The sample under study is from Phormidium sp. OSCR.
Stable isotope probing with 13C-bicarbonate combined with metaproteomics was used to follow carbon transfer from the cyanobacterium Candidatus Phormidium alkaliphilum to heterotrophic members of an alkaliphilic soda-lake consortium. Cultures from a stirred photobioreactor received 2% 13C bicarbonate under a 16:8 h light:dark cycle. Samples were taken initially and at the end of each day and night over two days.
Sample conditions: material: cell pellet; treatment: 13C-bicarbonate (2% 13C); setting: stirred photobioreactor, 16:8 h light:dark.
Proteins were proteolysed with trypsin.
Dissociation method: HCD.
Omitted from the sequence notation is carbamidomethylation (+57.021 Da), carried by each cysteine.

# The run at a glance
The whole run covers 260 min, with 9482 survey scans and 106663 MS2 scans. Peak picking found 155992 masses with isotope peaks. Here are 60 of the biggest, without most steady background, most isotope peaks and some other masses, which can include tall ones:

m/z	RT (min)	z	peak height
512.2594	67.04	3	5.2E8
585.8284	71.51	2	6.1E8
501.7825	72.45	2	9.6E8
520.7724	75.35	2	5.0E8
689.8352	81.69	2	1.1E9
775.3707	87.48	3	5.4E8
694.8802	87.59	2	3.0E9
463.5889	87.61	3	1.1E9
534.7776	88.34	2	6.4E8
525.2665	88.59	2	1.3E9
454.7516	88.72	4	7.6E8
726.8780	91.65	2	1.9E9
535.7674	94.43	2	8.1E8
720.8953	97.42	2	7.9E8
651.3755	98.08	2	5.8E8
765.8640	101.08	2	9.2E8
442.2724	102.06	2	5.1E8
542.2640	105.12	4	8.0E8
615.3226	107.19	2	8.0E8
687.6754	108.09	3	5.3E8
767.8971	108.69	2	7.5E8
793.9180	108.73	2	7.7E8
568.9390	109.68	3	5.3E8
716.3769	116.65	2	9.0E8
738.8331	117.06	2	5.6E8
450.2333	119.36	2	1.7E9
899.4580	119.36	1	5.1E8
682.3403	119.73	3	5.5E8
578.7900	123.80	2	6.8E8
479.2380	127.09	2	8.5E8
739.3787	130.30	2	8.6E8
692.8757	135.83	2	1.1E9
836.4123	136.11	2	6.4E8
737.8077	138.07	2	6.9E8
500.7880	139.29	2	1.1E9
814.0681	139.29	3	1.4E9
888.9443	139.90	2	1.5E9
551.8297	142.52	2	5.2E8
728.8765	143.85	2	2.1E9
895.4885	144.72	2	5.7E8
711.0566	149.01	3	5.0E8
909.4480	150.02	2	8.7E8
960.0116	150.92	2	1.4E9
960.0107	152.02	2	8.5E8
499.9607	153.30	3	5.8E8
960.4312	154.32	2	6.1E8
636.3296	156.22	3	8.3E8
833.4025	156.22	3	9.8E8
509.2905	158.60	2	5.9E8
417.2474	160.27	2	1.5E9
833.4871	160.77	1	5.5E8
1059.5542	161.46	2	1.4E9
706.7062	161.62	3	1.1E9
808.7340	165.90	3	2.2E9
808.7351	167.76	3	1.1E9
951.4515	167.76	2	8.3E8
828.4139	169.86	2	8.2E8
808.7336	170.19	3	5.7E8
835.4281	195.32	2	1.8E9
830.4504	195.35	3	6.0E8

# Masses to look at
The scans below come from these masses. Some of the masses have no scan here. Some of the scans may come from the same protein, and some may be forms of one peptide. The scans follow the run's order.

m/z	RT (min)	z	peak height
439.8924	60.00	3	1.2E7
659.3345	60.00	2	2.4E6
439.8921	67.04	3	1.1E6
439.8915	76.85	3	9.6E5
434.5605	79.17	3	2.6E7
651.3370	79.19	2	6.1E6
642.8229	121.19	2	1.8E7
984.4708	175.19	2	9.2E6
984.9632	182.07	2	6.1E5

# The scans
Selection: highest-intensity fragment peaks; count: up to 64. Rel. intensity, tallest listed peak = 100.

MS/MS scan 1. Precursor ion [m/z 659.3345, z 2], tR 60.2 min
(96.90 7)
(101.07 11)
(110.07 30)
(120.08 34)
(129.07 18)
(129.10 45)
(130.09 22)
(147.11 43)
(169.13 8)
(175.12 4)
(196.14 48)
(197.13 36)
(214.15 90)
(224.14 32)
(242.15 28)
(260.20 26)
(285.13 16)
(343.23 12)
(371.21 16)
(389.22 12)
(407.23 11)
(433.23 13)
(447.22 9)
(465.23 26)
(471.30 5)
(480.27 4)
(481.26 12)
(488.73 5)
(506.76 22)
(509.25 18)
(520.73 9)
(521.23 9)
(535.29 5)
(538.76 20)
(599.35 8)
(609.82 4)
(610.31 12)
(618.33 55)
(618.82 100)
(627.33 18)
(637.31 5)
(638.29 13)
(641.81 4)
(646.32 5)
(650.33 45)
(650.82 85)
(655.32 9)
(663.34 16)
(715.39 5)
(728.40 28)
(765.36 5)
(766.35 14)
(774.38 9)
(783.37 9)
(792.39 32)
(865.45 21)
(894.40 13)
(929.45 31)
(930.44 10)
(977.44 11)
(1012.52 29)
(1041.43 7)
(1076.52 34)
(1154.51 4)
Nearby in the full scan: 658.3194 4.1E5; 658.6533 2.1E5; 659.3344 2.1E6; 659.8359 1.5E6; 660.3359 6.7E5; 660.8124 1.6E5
Best match: QIFHEQQM[+15.9949]LK
ID confidence: confident, 99%
From: Phycobilisome rod-core linker polypeptide CpcG (NIES30_02950, A0A1U7JB82, Phormidium tenue)
Fragment matches:
(96.90 7) unassigned
(101.07 11) a1
(110.07 30) immonium H
(120.08 34) immonium F
(129.07 18) unassigned
(129.10 45) y1-H2O
(130.09 22) y1-NH3
(147.11 43) y1
(169.13 8) unassigned
(175.12 4) unassigned
(196.14 48) unassigned
(197.13 36) unassigned
(214.15 90) a2
(224.14 32) b2-H2O
(242.15 28) b2
(260.20 26) y2
(285.13 16) internal FH
(343.23 12) y3-CH4SO
(371.21 16) b3-H2O
(389.22 12) b3
(407.23 11) y3
(433.23 13) y7-CH4SO^2
(447.22 9) b7-H2O^2
(465.23 26) y7^2
(471.30 5) y4-CH4SO
(480.27 4) unassigned
(481.26 12) unassigned
(488.73 5) unassigned
(506.76 22) y8-CH4SO^2
(509.25 18) b4-NH3
(520.73 9) b8-H2O^2
(521.23 9) b8-NH3^2
(535.29 5) y4
(538.76 20) y8^2
(599.35 8) y5-CH4SO
(609.82 4) unassigned
(610.31 12) unassigned
(618.33 55) unassigned
(618.82 100) unassigned
(627.33 18) precursor-CH4SO^2
(637.31 5) b5-H2O
(638.29 13) b5-NH3
(641.81 4) unassigned
(646.32 5) y5-NH3
(650.33 45) precursor-H2O^2
(650.82 85) precursor-NH3^2
(655.32 9) b5
(663.34 16) y5
(715.39 5) unassigned
(728.40 28) y6-CH4SO
(765.36 5) b6-H2O
(766.35 14) b6-NH3
(774.38 9) y6-H2O
(783.37 9) b6
(792.39 32) y6
(865.45 21) y7-CH4SO
(894.40 13) b7-NH3
(929.45 31) y7
(930.44 10) unassigned
(977.44 11) unassigned
(1012.52 29) y8-CH4SO
(1041.43 7) b8-NH3
(1076.52 34) y8
(1154.51 4) unassigned

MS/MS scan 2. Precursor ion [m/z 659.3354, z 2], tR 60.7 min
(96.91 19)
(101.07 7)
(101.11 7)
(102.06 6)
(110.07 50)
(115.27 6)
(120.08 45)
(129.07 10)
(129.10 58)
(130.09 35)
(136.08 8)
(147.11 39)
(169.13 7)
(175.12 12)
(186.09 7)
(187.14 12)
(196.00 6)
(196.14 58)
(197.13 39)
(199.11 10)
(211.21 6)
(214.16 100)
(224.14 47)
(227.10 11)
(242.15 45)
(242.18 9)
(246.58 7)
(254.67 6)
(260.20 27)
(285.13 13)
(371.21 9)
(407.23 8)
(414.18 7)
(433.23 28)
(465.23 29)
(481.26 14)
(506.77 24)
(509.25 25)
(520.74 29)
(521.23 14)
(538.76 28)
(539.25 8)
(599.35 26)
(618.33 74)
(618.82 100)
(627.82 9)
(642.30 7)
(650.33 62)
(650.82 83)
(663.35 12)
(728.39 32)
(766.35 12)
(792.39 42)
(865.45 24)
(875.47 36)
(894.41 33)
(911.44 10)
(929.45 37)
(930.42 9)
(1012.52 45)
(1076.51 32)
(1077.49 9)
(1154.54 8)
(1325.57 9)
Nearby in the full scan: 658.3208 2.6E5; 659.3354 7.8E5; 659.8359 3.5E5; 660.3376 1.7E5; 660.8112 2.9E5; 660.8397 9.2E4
The same precursor as scan 1. Shared peaks include scan 1's y2, y3, y5, y6, y7, y7^2, y8 and y8^2.
Best match: QIFHEQQM[+15.9949]LK
ID confidence: confident, 99%
From: Phycobilisome rod-core linker polypeptide CpcG (NIES30_02950, A0A1U7JB82, Phormidium tenue)
Fragment matches:
(96.91 19) unassigned
(101.07 7) a1
(101.11 7) immonium K
(102.06 6) immonium E
(110.07 50) immonium H
(115.27 6) unassigned
(120.08 45) immonium F
(129.07 10) unassigned
(129.10 58) y1-H2O
(130.09 35) y1-NH3
(136.08 8) unassigned
(147.11 39) y1
(169.13 7) unassigned
(175.12 12) unassigned
(186.09 7) unassigned
(187.14 12) unassigned
(196.00 6) unassigned
(196.14 58) unassigned
(197.13 39) unassigned
(199.11 10) unassigned
(211.21 6) unassigned
(214.16 100) a2
(224.14 47) b2-H2O
(227.10 11) unassigned
(242.15 45) b2
(242.18 9) y2-H2O
(246.58 7) unassigned
(254.67 6) unassigned
(260.20 27) y2
(285.13 13) internal FH
(371.21 9) b3-H2O
(407.23 8) y3
(414.18 7) unassigned
(433.23 28) y7-CH4SO^2
(465.23 29) y7^2
(481.26 14) unassigned
(506.77 24) y8-CH4SO^2
(509.25 25) b4-NH3
(520.74 29) b8-H2O^2
(521.23 14) b8-NH3^2
(538.76 28) y8^2
(539.25 8) unassigned
(599.35 26) y5-CH4SO
(618.33 74) unassigned
(618.82 100) unassigned
(627.82 9) unassigned
(642.30 7) unassigned
(650.33 62) precursor-H2O^2
(650.82 83) precursor-NH3^2
(663.35 12) y5
(728.39 32) y6-CH4SO
(766.35 12) b6-NH3
(792.39 42) y6
(865.45 24) y7-CH4SO
(875.47 36) unassigned
(894.41 33) b7-NH3
(911.44 10) b7
(929.45 37) y7
(930.42 9) unassigned
(1012.52 45) y8-CH4SO
(1076.51 32) y8
(1077.49 9) unassigned
(1154.54 8) b9-NH3
(1325.57 9) unassigned

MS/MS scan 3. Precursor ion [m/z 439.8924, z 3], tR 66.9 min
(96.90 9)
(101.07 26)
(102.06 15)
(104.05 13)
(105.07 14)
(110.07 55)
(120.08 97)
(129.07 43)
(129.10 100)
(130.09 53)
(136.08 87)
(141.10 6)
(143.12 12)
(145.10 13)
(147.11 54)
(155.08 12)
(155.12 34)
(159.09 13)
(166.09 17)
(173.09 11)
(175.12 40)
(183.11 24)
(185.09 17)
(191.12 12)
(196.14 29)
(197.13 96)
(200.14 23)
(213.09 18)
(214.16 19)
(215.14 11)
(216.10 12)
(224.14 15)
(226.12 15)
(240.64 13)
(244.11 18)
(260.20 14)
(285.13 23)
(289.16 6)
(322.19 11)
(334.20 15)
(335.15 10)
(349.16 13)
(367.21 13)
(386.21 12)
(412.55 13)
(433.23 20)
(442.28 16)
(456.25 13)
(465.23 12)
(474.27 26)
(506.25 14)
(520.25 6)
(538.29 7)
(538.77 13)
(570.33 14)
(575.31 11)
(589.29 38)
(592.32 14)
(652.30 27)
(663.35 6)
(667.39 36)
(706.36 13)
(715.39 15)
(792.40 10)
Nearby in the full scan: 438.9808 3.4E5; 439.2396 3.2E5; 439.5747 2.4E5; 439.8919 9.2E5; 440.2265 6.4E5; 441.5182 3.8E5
Same neutral mass as scan 2, at another charge, but 6 min later. The peaks in common include scan 2's y1, y2, y5, y6, y7^2 and y8^2.
Best match: QIFHEQQM[+15.9949]LK
ID confidence: confident, 99%
From: Phycobilisome rod-core linker polypeptide CpcG (NIES30_02950, A0A1U7JB82, Phormidium tenue)
Fragment matches:
(96.90 9) unassigned
(101.07 26) a1
(102.06 15) immonium E
(104.05 13) immonium M
(105.07 14) unassigned
(110.07 55) immonium H
(120.08 97) immonium F
(129.07 43) unassigned
(129.10 100) y1-H2O
(130.09 53) y1-NH3
(136.08 87) unassigned
(141.10 6) unassigned
(143.12 12) unassigned
(145.10 13) unassigned
(147.11 54) y1
(155.08 12) unassigned
(155.12 34) unassigned
(159.09 13) unassigned
(166.09 17) unassigned
(173.09 11) unassigned
(175.12 40) unassigned
(183.11 24) unassigned
(185.09 17) unassigned
(191.12 12) unassigned
(196.14 29) unassigned
(197.13 96) unassigned
(200.14 23) unassigned
(213.09 18) unassigned
(214.16 19) a2
(215.14 11) unassigned
(216.10 12) unassigned
(224.14 15) b2-H2O
(226.12 15) unassigned
(240.64 13) unassigned
(244.11 18) unassigned
(260.20 14) y2
(285.13 23) unassigned
(289.16 6) unassigned
(322.19 11) unassigned
(334.20 15) unassigned
(335.15 10) unassigned
(349.16 13) unassigned
(367.21 13) unassigned
(386.21 12) unassigned
(412.55 13) unassigned
(433.23 20) y7-CH4SO^2
(442.28 16) unassigned
(456.25 13) unassigned
(465.23 12) y7^2
(474.27 26) unassigned
(506.25 14) unassigned
(520.25 6) unassigned
(538.29 7) unassigned
(538.77 13) y8^2
(570.33 14) unassigned
(575.31 11) unassigned
(589.29 38) unassigned
(592.32 14) unassigned
(652.30 27) unassigned
(663.35 6) y5
(667.39 36) unassigned
(706.36 13) unassigned
(715.39 15) unassigned
(792.40 10) y6

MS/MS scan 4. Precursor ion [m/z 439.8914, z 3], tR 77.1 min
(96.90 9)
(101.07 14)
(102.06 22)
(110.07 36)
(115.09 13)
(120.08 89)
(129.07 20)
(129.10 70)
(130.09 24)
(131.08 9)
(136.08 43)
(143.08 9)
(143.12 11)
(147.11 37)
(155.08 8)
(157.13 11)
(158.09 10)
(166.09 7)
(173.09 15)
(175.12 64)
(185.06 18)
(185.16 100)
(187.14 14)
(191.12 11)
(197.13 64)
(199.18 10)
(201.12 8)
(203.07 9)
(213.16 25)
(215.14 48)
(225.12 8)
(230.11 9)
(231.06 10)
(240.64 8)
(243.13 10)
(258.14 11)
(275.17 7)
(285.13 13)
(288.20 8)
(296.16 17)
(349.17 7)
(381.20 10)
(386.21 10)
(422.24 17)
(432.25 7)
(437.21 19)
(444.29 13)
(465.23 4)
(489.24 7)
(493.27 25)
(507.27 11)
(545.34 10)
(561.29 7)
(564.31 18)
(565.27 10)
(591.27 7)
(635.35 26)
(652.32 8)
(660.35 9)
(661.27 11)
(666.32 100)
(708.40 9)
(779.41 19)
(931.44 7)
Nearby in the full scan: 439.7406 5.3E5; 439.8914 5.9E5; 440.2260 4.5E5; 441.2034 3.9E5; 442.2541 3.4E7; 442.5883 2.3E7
Best match: QIFHEQQM[+15.9949]LK
ID confidence: tentative, 60%
Competing matches: something unlisted [tentative, 40%]
From: Phycobilisome rod-core linker polypeptide CpcG (NIES30_02950, A0A1U7JB82, Phormidium tenue), if the peptide is right
Fragment matches:
(96.90 9) unassigned
(101.07 14) a1
(102.06 22) immonium E
(110.07 36) immonium H
(115.09 13) unassigned
(120.08 89) immonium F
(129.07 20) unassigned
(129.10 70) y1-H2O
(130.09 24) y1-NH3
(131.08 9) unassigned
(136.08 43) unassigned
(143.08 9) unassigned
(143.12 11) unassigned
(147.11 37) y1
(155.08 8) unassigned
(157.13 11) unassigned
(158.09 10) unassigned
(166.09 7) unassigned
(173.09 15) unassigned
(175.12 64) unassigned
(185.06 18) unassigned
(185.16 100) unassigned
(187.14 14) unassigned
(191.12 11) unassigned
(197.13 64) unassigned
(199.18 10) unassigned
(201.12 8) unassigned
(203.07 9) unassigned
(213.16 25) unassigned
(215.14 48) unassigned
(225.12 8) b2-NH3
(230.11 9) unassigned
(231.06 10) unassigned
(240.64 8) unassigned
(243.13 10) unassigned
(258.14 11) unassigned
(275.17 7) unassigned
(285.13 13) unassigned
(288.20 8) unassigned
(296.16 17) unassigned
(349.17 7) unassigned
(381.20 10) unassigned
(386.21 10) unassigned
(422.24 17) unassigned
(432.25 7) unassigned
(437.21 19) unassigned
(444.29 13) unassigned
(465.23 4) y7^2
(489.24 7) unassigned
(493.27 25) unassigned
(507.27 11) unassigned
(545.34 10) unassigned
(561.29 7) unassigned
(564.31 18) unassigned
(565.27 10) unassigned
(591.27 7) unassigned
(635.35 26) unassigned
(652.32 8) unassigned
(660.35 9) unassigned
(661.27 11) unassigned
(666.32 100) unassigned
(708.40 9) unassigned
(779.41 19) unassigned
(931.44 7) unassigned

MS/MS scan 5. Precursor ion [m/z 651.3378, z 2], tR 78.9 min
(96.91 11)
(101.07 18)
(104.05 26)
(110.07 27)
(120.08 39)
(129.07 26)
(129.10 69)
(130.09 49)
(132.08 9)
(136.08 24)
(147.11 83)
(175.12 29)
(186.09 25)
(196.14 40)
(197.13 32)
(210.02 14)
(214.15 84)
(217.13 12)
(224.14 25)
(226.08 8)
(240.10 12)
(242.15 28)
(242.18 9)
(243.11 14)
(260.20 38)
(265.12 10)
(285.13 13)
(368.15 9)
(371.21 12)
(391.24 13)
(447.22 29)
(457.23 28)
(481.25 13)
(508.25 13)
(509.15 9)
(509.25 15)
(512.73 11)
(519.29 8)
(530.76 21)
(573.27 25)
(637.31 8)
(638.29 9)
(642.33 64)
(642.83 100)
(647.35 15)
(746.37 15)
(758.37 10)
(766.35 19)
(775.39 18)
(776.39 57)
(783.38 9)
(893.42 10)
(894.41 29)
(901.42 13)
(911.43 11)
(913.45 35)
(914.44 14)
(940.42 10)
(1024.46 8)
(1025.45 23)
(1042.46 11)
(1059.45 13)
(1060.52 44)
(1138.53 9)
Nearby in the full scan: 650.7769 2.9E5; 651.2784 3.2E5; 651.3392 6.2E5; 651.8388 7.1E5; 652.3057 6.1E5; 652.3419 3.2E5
Compared with scan 1, this peptide measures about 15.99 Da lighter. The peaks in common include scan 1's b2, b6, y1 and y2. Moved by the same mass: scan 1's y3 to 391.24, y4 to 519.29, y5 to 647.35, y6 to 776.39, y7 to 913.45.
Best match: QIFHEQQMLK
ID confidence: confident, 99%
From: Phycobilisome rod-core linker polypeptide CpcG (NIES30_02950, A0A1U7JB82, Phormidium tenue)
Fragment matches:
(96.91 11) unassigned
(101.07 18) a1
(104.05 26) immonium M
(110.07 27) immonium H
(120.08 39) immonium F
(129.07 26) unassigned
(129.10 69) y1-H2O
(130.09 49) y1-NH3
(132.08 9) unassigned
(136.08 24) unassigned
(147.11 83) y1
(175.12 29) unassigned
(186.09 25) unassigned
(196.14 40) unassigned
(197.13 32) unassigned
(210.02 14) unassigned
(214.15 84) a2
(217.13 12) unassigned
(224.14 25) b2-H2O
(226.08 8) unassigned
(240.10 12) unassigned
(242.15 28) b2
(242.18 9) y2-H2O
(243.11 14) unassigned
(260.20 38) y2
(265.12 10) unassigned
(285.13 13) internal FH
(368.15 9) unassigned
(371.21 12) b3-H2O
(391.24 13) y3
(447.22 29) b7-H2O^2
(457.23 28) y7^2
(481.25 13) unassigned
(508.25 13) unassigned
(509.15 9) unassigned
(509.25 15) b4-NH3
(512.73 11) b8-H2O^2
(519.29 8) y4
(530.76 21) y8^2
(573.27 25) unassigned
(637.31 8) b5-H2O
(638.29 9) b5-NH3
(642.33 64) precursor-H2O^2
(642.83 100) precursor-NH3^2
(647.35 15) y5
(746.37 15) unassigned
(758.37 10) unassigned
(766.35 19) b6-NH3
(775.39 18) unassigned
(776.39 57) y6
(783.38 9) b6
(893.42 10) b7-H2O
(894.41 29) b7-NH3
(901.42 13) unassigned
(911.43 11) b7
(913.45 35) y7
(914.44 14) unassigned
(940.42 10) unassigned
(1024.46 8) b8-H2O
(1025.45 23) b8-NH3
(1042.46 11) unassigned
(1059.45 13) unassigned
(1060.52 44) y8
(1138.53 9) b9-NH3

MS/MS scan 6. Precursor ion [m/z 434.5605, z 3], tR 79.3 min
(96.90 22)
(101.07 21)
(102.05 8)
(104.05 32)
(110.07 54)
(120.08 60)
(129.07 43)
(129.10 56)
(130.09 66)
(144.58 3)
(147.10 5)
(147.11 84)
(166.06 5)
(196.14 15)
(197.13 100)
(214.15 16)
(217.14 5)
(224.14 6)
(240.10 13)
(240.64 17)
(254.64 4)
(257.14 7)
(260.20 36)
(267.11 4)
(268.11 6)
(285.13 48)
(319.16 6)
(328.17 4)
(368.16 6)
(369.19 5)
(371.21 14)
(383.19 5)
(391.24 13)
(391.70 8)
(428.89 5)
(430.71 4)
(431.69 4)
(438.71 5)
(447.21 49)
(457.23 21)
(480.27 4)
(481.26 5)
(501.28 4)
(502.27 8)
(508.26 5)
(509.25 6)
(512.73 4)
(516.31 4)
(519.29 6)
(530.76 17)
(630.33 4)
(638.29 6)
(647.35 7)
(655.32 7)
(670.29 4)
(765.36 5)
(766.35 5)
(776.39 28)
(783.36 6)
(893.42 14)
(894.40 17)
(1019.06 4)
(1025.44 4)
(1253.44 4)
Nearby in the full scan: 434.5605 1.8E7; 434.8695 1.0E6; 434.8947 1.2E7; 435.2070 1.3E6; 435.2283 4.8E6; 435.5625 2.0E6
The same neutral mass as scan 5, in a different charge state and at about the same time. Recurring here: that scan's y1, y2, y3, y4, y5, y6, y7^2 and y8^2.
Best match: QIFHEQQMLK
ID confidence: confident, 99%
From: Phycobilisome rod-core linker polypeptide CpcG (NIES30_02950, A0A1U7JB82, Phormidium tenue)
Fragment matches:
(96.90 22) unassigned
(101.07 21) a1
(102.05 8) immonium E
(104.05 32) immonium M
(110.07 54) immonium H
(120.08 60) immonium F
(129.07 43) unassigned
(129.10 56) y1-H2O
(130.09 66) y1-NH3
(144.58 3) unassigned
(147.10 5) unassigned
(147.11 84) y1
(166.06 5) unassigned
(196.14 15) unassigned
(197.13 100) unassigned
(214.15 16) a2
(217.14 5) unassigned
(224.14 6) b2-H2O
(240.10 13) unassigned
(240.64 17) unassigned
(254.64 4) b4-H2O^2
(257.14 7) internal FH-CO
(260.20 36) y2
(267.11 4) internal HE
(268.11 6) unassigned
(285.13 48) internal FH
(319.16 6) b5-H2O^2
(328.17 4) unassigned
(368.16 6) unassigned
(369.19 5) unassigned
(371.21 14) b3-H2O
(383.19 5) b6-H2O^2
(391.24 13) y3
(391.70 8) unassigned
(428.89 5) unassigned
(430.71 4) unassigned
(431.69 4) unassigned
(438.71 5) unassigned
(447.21 49) b7-H2O^2
(457.23 21) y7^2
(480.27 4) unassigned
(481.26 5) unassigned
(501.28 4) y4-H2O
(502.27 8) y4-NH3
(508.26 5) b4-H2O
(509.25 6) b4-NH3
(512.73 4) b8-H2O^2
(516.31 4) unassigned
(519.29 6) y4
(530.76 17) y8^2
(630.33 4) y5-NH3
(638.29 6) b5-NH3
(647.35 7) y5
(655.32 7) b5
(670.29 4) unassigned
(765.36 5) b6-H2O
(766.35 5) b6-NH3
(776.39 28) y6
(783.36 6) unassigned
(893.42 14) b7-H2O
(894.40 17) b7-NH3
(1019.06 4) unassigned
(1025.44 4) b8-NH3
(1253.44 4) unassigned

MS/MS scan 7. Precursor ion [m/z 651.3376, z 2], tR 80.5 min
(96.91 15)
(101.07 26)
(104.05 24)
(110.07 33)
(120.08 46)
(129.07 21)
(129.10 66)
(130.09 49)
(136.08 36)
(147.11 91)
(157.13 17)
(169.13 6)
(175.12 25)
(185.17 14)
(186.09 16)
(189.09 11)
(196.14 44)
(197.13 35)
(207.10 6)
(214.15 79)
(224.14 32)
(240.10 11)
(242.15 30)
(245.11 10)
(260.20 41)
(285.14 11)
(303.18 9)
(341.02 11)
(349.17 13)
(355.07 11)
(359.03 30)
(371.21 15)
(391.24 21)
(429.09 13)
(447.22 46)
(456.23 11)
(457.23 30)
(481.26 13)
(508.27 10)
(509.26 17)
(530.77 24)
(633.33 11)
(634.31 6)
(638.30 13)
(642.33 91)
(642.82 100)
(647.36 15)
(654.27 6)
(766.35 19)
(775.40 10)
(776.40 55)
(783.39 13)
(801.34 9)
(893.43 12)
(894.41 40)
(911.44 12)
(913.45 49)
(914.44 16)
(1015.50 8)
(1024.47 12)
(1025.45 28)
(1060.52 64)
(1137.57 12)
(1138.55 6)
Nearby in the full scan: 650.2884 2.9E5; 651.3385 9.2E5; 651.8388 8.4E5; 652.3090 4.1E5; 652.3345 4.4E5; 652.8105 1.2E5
Same precursor as scan 5, but 2 min later. Shared peaks include scan 5's y2, y3, y5, y6, y7, y7^2, y8 and y8^2.
Best match: QIFHEQQMLK
ID confidence: confident, 99%
From: Phycobilisome rod-core linker polypeptide CpcG (NIES30_02950, A0A1U7JB82, Phormidium tenue)
Fragment matches:
(96.91 15) unassigned
(101.07 26) a1
(104.05 24) immonium M
(110.07 33) immonium H
(120.08 46) immonium F
(129.07 21) unassigned
(129.10 66) y1-H2O
(130.09 49) y1-NH3
(136.08 36) unassigned
(147.11 91) y1
(157.13 17) unassigned
(169.13 6) unassigned
(175.12 25) unassigned
(185.17 14) unassigned
(186.09 16) unassigned
(189.09 11) unassigned
(196.14 44) unassigned
(197.13 35) unassigned
(207.10 6) unassigned
(214.15 79) a2
(224.14 32) b2-H2O
(240.10 11) unassigned
(242.15 30) b2
(245.11 10) unassigned
(260.20 41) y2
(285.14 11) internal FH
(303.18 9) unassigned
(341.02 11) unassigned
(349.17 13) unassigned
(355.07 11) unassigned
(359.03 30) unassigned
(371.21 15) b3-H2O
(391.24 21) y3
(429.09 13) unassigned
(447.22 46) b7-H2O^2
(456.23 11) b7^2
(457.23 30) y7^2
(481.26 13) unassigned
(508.27 10) b4-H2O
(509.26 17) b4-NH3
(530.77 24) y8^2
(633.33 11) unassigned
(634.31 6) unassigned
(638.30 13) b5-NH3
(642.33 91) precursor-H2O^2
(642.82 100) precursor-NH3^2
(647.36 15) y5
(654.27 6) unassigned
(766.35 19) b6-NH3
(775.40 10) unassigned
(776.40 55) y6
(783.39 13) b6
(801.34 9) unassigned
(893.43 12) b7-H2O
(894.41 40) b7-NH3
(911.44 12) b7
(913.45 49) y7
(914.44 16) unassigned
(1015.50 8) unassigned
(1024.47 12) b8-H2O
(1025.45 28) b8-NH3
(1060.52 64) y8
(1137.57 12) unassigned
(1138.55 6) b9-NH3

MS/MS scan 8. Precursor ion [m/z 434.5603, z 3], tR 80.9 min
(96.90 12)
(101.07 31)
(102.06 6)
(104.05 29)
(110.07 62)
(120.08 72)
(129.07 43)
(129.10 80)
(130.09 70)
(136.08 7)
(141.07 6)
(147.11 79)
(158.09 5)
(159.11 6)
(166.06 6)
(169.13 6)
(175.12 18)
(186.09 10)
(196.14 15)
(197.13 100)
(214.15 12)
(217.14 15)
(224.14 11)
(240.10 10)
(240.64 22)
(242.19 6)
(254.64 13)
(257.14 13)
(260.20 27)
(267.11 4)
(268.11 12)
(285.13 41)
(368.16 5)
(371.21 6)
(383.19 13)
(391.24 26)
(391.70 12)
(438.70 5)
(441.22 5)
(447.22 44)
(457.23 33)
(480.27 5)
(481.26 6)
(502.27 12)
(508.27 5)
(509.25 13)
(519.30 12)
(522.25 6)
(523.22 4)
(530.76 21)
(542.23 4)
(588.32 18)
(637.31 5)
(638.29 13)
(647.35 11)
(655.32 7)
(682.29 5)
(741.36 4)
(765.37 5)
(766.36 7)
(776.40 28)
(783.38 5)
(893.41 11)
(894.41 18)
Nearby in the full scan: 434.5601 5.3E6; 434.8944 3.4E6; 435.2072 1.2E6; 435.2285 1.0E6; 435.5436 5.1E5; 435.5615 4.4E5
Same precursor as scan 6, but 2 min later. Recurring here: scan 6's y1, y2, y3, y4, y5, y6, y7^2 and y8^2.
Best match: QIFHEQQMLK
ID confidence: confident, 99%
From: Phycobilisome rod-core linker polypeptide CpcG (NIES30_02950, A0A1U7JB82, Phormidium tenue)
Fragment matches:
(96.90 12) unassigned
(101.07 31) a1
(102.06 6) immonium E
(104.05 29) immonium M
(110.07 62) immonium H
(120.08 72) immonium F
(129.07 43) unassigned
(129.10 80) y1-H2O
(130.09 70) y1-NH3
(136.08 7) unassigned
(141.07 6) unassigned
(147.11 79) y1
(158.09 5) unassigned
(159.11 6) unassigned
(166.06 6) unassigned
(169.13 6) unassigned
(175.12 18) unassigned
(186.09 10) unassigned
(196.14 15) unassigned
(197.13 100) unassigned
(214.15 12) a2
(217.14 15) unassigned
(224.14 11) b2-H2O
(240.10 10) unassigned
(240.64 22) unassigned
(242.19 6) y2-H2O
(254.64 13) b4-H2O^2
(257.14 13) internal FH-CO
(260.20 27) y2
(267.11 4) internal HE
(268.11 12) unassigned
(285.13 41) internal FH
(368.16 5) unassigned
(371.21 6) b3-H2O
(383.19 13) b6-H2O^2
(391.24 26) y3
(391.70 12) unassigned
(438.70 5) unassigned
(441.22 5) unassigned
(447.22 44) b7-H2O^2
(457.23 33) y7^2
(480.27 5) unassigned
(481.26 6) unassigned
(502.27 12) y4-NH3
(508.27 5) b4-H2O
(509.25 13) b4-NH3
(519.30 12) y4
(522.25 6) y8-NH3^2
(523.22 4) internal HEQQ
(530.76 21) y8^2
(542.23 4) internal FHEQ
(588.32 18) unassigned
(637.31 5) b5-H2O
(638.29 13) b5-NH3
(647.35 11) y5
(655.32 7) b5
(682.29 5) unassigned
(741.36 4) unassigned
(765.37 5) b6-H2O
(766.36 7) b6-NH3
(776.40 28) y6
(783.38 5) b6
(893.41 11) unassigned
(894.41 18) b7-NH3

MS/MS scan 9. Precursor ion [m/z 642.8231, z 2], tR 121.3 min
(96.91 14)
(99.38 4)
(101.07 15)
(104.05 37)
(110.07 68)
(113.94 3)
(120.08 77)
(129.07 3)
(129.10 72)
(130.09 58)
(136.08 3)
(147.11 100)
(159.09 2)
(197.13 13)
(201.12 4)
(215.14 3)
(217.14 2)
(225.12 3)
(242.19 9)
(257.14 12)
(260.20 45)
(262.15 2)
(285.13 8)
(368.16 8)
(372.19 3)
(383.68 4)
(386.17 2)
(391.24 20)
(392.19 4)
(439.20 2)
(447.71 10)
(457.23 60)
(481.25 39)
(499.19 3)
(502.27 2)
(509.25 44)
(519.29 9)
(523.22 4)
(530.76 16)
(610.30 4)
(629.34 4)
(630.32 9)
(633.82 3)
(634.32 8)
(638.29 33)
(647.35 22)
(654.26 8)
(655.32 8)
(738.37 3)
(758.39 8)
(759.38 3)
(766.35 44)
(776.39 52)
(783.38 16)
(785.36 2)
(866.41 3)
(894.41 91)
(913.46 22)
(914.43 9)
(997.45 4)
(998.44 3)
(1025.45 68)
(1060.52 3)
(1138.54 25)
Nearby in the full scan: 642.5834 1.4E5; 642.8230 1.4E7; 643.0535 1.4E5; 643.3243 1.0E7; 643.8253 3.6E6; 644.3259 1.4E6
Compared with scan 8, this peptide measures about 17.03 Da lighter. Recurring here: scan 8's y1, y2, y3, y4, y5, y6, y7^2 and y8^2. Moved by the same mass: that scan's b5 to 638.29, b6 to 766.35.
Best match: [-17.0265]-QIFHEQQMLK
ID confidence: confident, 99%
From: Phycobilisome rod-core linker polypeptide CpcG (NIES30_02950, A0A1U7JB82, Phormidium tenue)
Fragment matches:
(96.91 14) unassigned
(99.38 4) unassigned
(101.07 15) immonium Q
(104.05 37) immonium M
(110.07 68) immonium H
(113.94 3) unassigned
(120.08 77) immonium F
(129.07 3) unassigned
(129.10 72) y1-H2O
(130.09 58) y1-NH3
(136.08 3) unassigned
(147.11 100) y1
(159.09 2) unassigned
(197.13 13) a2
(201.12 4) unassigned
(215.14 3) unassigned
(217.14 2) unassigned
(225.12 3) b2
(242.19 9) y2-H2O
(257.14 12) internal FH-CO
(260.20 45) y2
(262.15 2) unassigned
(285.13 8) internal FH
(368.16 8) internal EQQ-H2O
(372.19 3) b3
(383.68 4) b6^2
(386.17 2) internal EQQ
(391.24 20) y3
(392.19 4) unassigned
(439.20 2) unassigned
(447.71 10) b7^2
(457.23 60) y7^2
(481.25 39) a4
(499.19 3) unassigned
(502.27 2) unassigned
(509.25 44) b4
(519.29 9) y4
(523.22 4) internal HEQQ
(530.76 16) y8^2
(610.30 4) a5
(629.34 4) unassigned
(630.32 9) y5-NH3
(633.82 3) precursor-H2O^2
(634.32 8) unassigned
(638.29 33) b5
(647.35 22) y5
(654.26 8) unassigned
(655.32 8) unassigned
(738.37 3) unassigned
(758.39 8) y6-H2O
(759.38 3) unassigned
(766.35 44) b6
(776.39 52) y6
(783.38 16) unassigned
(785.36 2) unassigned
(866.41 3) a7
(894.41 91) b7
(913.46 22) y7
(914.43 9) unassigned
(997.45 4) a8
(998.44 3) unassigned
(1025.45 68) b8
(1060.52 3) y8
(1138.54 25) b9

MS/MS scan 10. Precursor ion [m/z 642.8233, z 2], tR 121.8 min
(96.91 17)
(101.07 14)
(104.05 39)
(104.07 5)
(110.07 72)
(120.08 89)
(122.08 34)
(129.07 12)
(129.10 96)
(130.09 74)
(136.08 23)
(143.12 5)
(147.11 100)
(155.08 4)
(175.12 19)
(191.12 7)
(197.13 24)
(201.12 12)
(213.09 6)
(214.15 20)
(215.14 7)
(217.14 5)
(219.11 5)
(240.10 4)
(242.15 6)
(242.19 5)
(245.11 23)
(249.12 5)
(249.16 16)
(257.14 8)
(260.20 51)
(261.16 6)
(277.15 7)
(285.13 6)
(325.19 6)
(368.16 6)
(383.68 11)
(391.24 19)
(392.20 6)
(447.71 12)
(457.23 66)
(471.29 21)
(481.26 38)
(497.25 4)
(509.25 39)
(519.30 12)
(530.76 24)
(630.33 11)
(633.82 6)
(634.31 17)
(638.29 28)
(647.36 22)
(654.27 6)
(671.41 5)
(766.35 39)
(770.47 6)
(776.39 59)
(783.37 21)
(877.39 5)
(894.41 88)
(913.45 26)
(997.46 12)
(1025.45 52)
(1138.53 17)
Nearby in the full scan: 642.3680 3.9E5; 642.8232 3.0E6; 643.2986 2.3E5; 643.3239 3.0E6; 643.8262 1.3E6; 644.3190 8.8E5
Same precursor as scan 9. The peaks in common include that scan's y2, y3, y4, y5, y6, y7, y7^2 and y8^2.
Best match: [-17.0265]-QIFHEQQMLK
ID confidence: confident, 99%
From: Phycobilisome rod-core linker polypeptide CpcG (NIES30_02950, A0A1U7JB82, Phormidium tenue)
Fragment matches:
(96.91 17) unassigned
(101.07 14) immonium Q
(104.05 39) immonium M
(104.07 5) unassigned
(110.07 72) immonium H
(120.08 89) immonium F
(122.08 34) unassigned
(129.07 12) unassigned
(129.10 96) y1-H2O
(130.09 74) y1-NH3
(136.08 23) unassigned
(143.12 5) unassigned
(147.11 100) y1
(155.08 4) unassigned
(175.12 19) unassigned
(191.12 7) unassigned
(197.13 24) a2
(201.12 12) unassigned
(213.09 6) unassigned
(214.15 20) unassigned
(215.14 7) unassigned
(217.14 5) unassigned
(219.11 5) unassigned
(240.10 4) unassigned
(242.15 6) unassigned
(242.19 5) y2-H2O
(245.11 23) unassigned
(249.12 5) unassigned
(249.16 16) unassigned
(257.14 8) internal FH-CO
(260.20 51) y2
(261.16 6) unassigned
(277.15 7) unassigned
(285.13 6) internal FH
(325.19 6) unassigned
(368.16 6) unassigned
(383.68 11) b6^2
(391.24 19) y3
(392.20 6) unassigned
(447.71 12) b7^2
(457.23 66) y7^2
(471.29 21) unassigned
(481.26 38) a4
(497.25 4) unassigned
(509.25 39) b4
(519.30 12) y4
(530.76 24) y8^2
(630.33 11) y5-NH3
(633.82 6) precursor-H2O^2
(634.31 17) precursor-NH3^2
(638.29 28) b5
(647.36 22) y5
(654.27 6) unassigned
(671.41 5) unassigned
(766.35 39) b6
(770.47 6) unassigned
(776.39 59) y6
(783.37 21) unassigned
(877.39 5) b7-NH3
(894.41 88) b7
(913.45 26) y7
(997.46 12) a8
(1025.45 52) b8
(1138.53 17) b9

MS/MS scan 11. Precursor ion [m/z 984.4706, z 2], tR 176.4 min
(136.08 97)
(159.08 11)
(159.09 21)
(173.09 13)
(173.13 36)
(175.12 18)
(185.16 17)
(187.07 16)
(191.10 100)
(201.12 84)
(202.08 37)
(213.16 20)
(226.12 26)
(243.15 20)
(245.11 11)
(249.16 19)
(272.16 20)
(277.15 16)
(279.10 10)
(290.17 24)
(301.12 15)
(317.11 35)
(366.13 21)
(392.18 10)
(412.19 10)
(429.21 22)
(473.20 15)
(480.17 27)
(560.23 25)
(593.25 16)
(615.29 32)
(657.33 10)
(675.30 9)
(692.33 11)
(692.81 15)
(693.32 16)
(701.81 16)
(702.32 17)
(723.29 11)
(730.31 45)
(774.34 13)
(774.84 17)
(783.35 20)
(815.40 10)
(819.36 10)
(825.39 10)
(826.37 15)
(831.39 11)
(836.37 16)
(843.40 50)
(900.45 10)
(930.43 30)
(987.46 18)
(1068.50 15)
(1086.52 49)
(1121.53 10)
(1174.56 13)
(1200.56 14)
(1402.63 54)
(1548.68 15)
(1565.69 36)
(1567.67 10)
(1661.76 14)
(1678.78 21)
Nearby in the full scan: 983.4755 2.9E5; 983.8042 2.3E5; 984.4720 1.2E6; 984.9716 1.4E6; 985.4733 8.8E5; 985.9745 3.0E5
Best match: DANKWDLSGVNSDYIVTA
ID confidence: confident, 99%
Fragment matches:
(136.08 97) immonium Y
(159.08 11) a2
(159.09 21) immonium W
(173.09 13) y2-H2O
(173.13 36) internal LS-CO
(175.12 18) unassigned
(185.16 17) internal IV-CO
(187.07 16) b2
(191.10 100) y2
(201.12 84) internal LS
(202.08 37) internal NS
(213.16 20) internal IV
(226.12 26) unassigned
(243.15 20) internal NK
(245.11 11) unassigned
(249.16 19) internal YI-CO
(272.16 20) y3-H2O
(277.15 16) internal YI
(279.10 10) internal DY
(290.17 24) y3
(301.12 15) b3
(317.11 35) internal NSD
(366.13 21) internal SDY
(392.18 10) internal DYI
(412.19 10) b4-NH3
(429.21 22) b4
(473.20 15) unassigned
(480.17 27) internal NSDY
(560.23 25) unassigned
(593.25 16) unassigned
(615.29 32) b5
(657.33 10) unassigned
(675.30 9) unassigned
(692.33 11) unassigned
(692.81 15) b13-H2O^2
(693.32 16) unassigned
(701.81 16) b13^2
(702.32 17) a6
(723.29 11) unassigned
(730.31 45) b6
(774.34 13) b14-H2O^2
(774.84 17) b14-NH3^2
(783.35 20) b14^2
(815.40 10) a7
(819.36 10) unassigned
(825.39 10) b7-H2O
(826.37 15) b7-NH3
(831.39 11) b15-NH3^2
(836.37 16) unassigned
(843.40 50) b7
(900.45 10) unassigned
(930.43 30) b8
(987.46 18) b9
(1068.50 15) b10-H2O
(1086.52 49) b10
(1121.53 10) unassigned
(1174.56 13) unassigned
(1200.56 14) b11
(1402.63 54) b13
(1548.68 15) b14-NH3
(1565.69 36) b14
(1567.67 10) unassigned
(1661.76 14) b15-NH3
(1678.78 21) b15

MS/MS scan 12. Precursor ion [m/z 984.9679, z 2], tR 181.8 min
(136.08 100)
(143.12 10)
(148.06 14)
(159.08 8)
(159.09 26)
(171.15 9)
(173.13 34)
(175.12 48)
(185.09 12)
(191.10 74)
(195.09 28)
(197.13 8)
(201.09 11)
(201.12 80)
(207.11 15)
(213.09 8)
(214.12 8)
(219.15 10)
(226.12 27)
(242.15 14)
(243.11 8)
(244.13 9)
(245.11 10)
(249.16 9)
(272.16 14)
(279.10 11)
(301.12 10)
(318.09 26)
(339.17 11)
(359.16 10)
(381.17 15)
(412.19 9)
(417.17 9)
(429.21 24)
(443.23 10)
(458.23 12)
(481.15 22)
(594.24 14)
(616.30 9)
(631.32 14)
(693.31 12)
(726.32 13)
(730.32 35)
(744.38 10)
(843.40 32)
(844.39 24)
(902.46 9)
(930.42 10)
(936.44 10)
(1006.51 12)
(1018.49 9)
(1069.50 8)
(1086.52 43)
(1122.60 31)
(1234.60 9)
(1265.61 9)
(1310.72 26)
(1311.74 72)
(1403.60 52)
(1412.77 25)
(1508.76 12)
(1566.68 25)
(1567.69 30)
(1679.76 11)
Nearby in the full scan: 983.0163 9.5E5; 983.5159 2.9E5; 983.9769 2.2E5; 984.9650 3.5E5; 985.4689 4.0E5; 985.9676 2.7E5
Relative to scan 11, the neutral mass is about 0.99 Da heavier. The peaks in common include scan 11's b3, b4, b6, b7, b8, b10 and y2. Moved by the same mass: scan 11's b13 to 1403.60, b14 to 1566.68, b15 to 1679.76.
Best match: DANKWDLSGVN[+0.9840]SDYIVTA
ID confidence: fairly confident, 95%
Fragment matches:
(136.08 100) immonium Y
(143.12 10) unassigned
(148.06 14) unassigned
(159.08 8) a2
(159.09 26) immonium W
(171.15 9) unassigned
(173.13 34) unassigned
(175.12 48) unassigned
(185.09 12) unassigned
(191.10 74) y2
(195.09 28) unassigned
(197.13 8) unassigned
(201.09 11) unassigned
(201.12 80) unassigned
(207.11 15) unassigned
(213.09 8) unassigned
(214.12 8) unassigned
(219.15 10) unassigned
(226.12 27) internal SGV-H2O
(242.15 14) unassigned
(243.11 8) unassigned
(244.13 9) internal SGV
(245.11 10) unassigned
(249.16 9) unassigned
(272.16 14) y3-H2O
(279.10 11) unassigned
(301.12 10) b3
(318.09 26) internal N[+0.9840]SD
(339.17 11) unassigned
(359.16 10) internal SGVN[+0.9840]
(381.17 15) unassigned
(412.19 9) b4-NH3
(417.17 9) unassigned
(429.21 24) b4
(443.23 10) unassigned
(458.23 12) unassigned
(481.15 22) internal N[+0.9840]SDY
(594.24 14) unassigned
(616.30 9) unassigned
(631.32 14) unassigned
(693.31 12) b13-H2O^2
(726.32 13) unassigned
(730.32 35) b6
(744.38 10) unassigned
(843.40 32) b7
(844.39 24) unassigned
(902.46 9) unassigned
(930.42 10) b8
(936.44 10) unassigned
(1006.51 12) unassigned
(1018.49 9) unassigned
(1069.50 8) b10-NH3
(1086.52 43) b10
(1122.60 31) unassigned
(1234.60 9) unassigned
(1265.61 9) unassigned
(1310.72 26) unassigned
(1311.74 72) unassigned
(1403.60 52) b13
(1412.77 25) unassigned
(1508.76 12) unassigned
(1566.68 25) b14
(1567.69 30) b14 13C
(1679.76 11) b15

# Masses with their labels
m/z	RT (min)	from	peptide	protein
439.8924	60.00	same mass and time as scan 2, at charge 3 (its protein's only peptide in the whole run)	QIFHEQQM[+15.9949]LK	Phycobilisome rod-core linker polypeptide CpcG (A0A1U7JB82) (rests on one peptide)
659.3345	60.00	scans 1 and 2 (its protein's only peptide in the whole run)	QIFHEQQM[+15.9949]LK	Phycobilisome rod-core linker polypeptide CpcG (A0A1U7JB82) (rests on one peptide)
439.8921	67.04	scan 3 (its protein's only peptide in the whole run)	QIFHEQQM[+15.9949]LK	Phycobilisome rod-core linker polypeptide CpcG (A0A1U7JB82) (rests on one peptide)
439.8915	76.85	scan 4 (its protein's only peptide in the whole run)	QIFHEQQM[+15.9949]LK (uncertain)	Phycobilisome rod-core linker polypeptide CpcG (A0A1U7JB82), if the peptide is right (rests on one peptide)
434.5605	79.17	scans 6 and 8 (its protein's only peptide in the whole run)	QIFHEQQMLK	Phycobilisome rod-core linker polypeptide CpcG (A0A1U7JB82) (rests on one peptide)
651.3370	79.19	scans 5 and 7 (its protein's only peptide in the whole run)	QIFHEQQMLK	Phycobilisome rod-core linker polypeptide CpcG (A0A1U7JB82) (rests on one peptide)
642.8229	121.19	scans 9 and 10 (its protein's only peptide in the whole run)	[-17.0265]-QIFHEQQMLK	Phycobilisome rod-core linker polypeptide CpcG (A0A1U7JB82) (rests on one peptide)
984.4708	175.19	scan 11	DANKWDLSGVNSDYIVTA	-
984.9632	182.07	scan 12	DANKWDLSGVN[+0.9840]SDYIVTA	-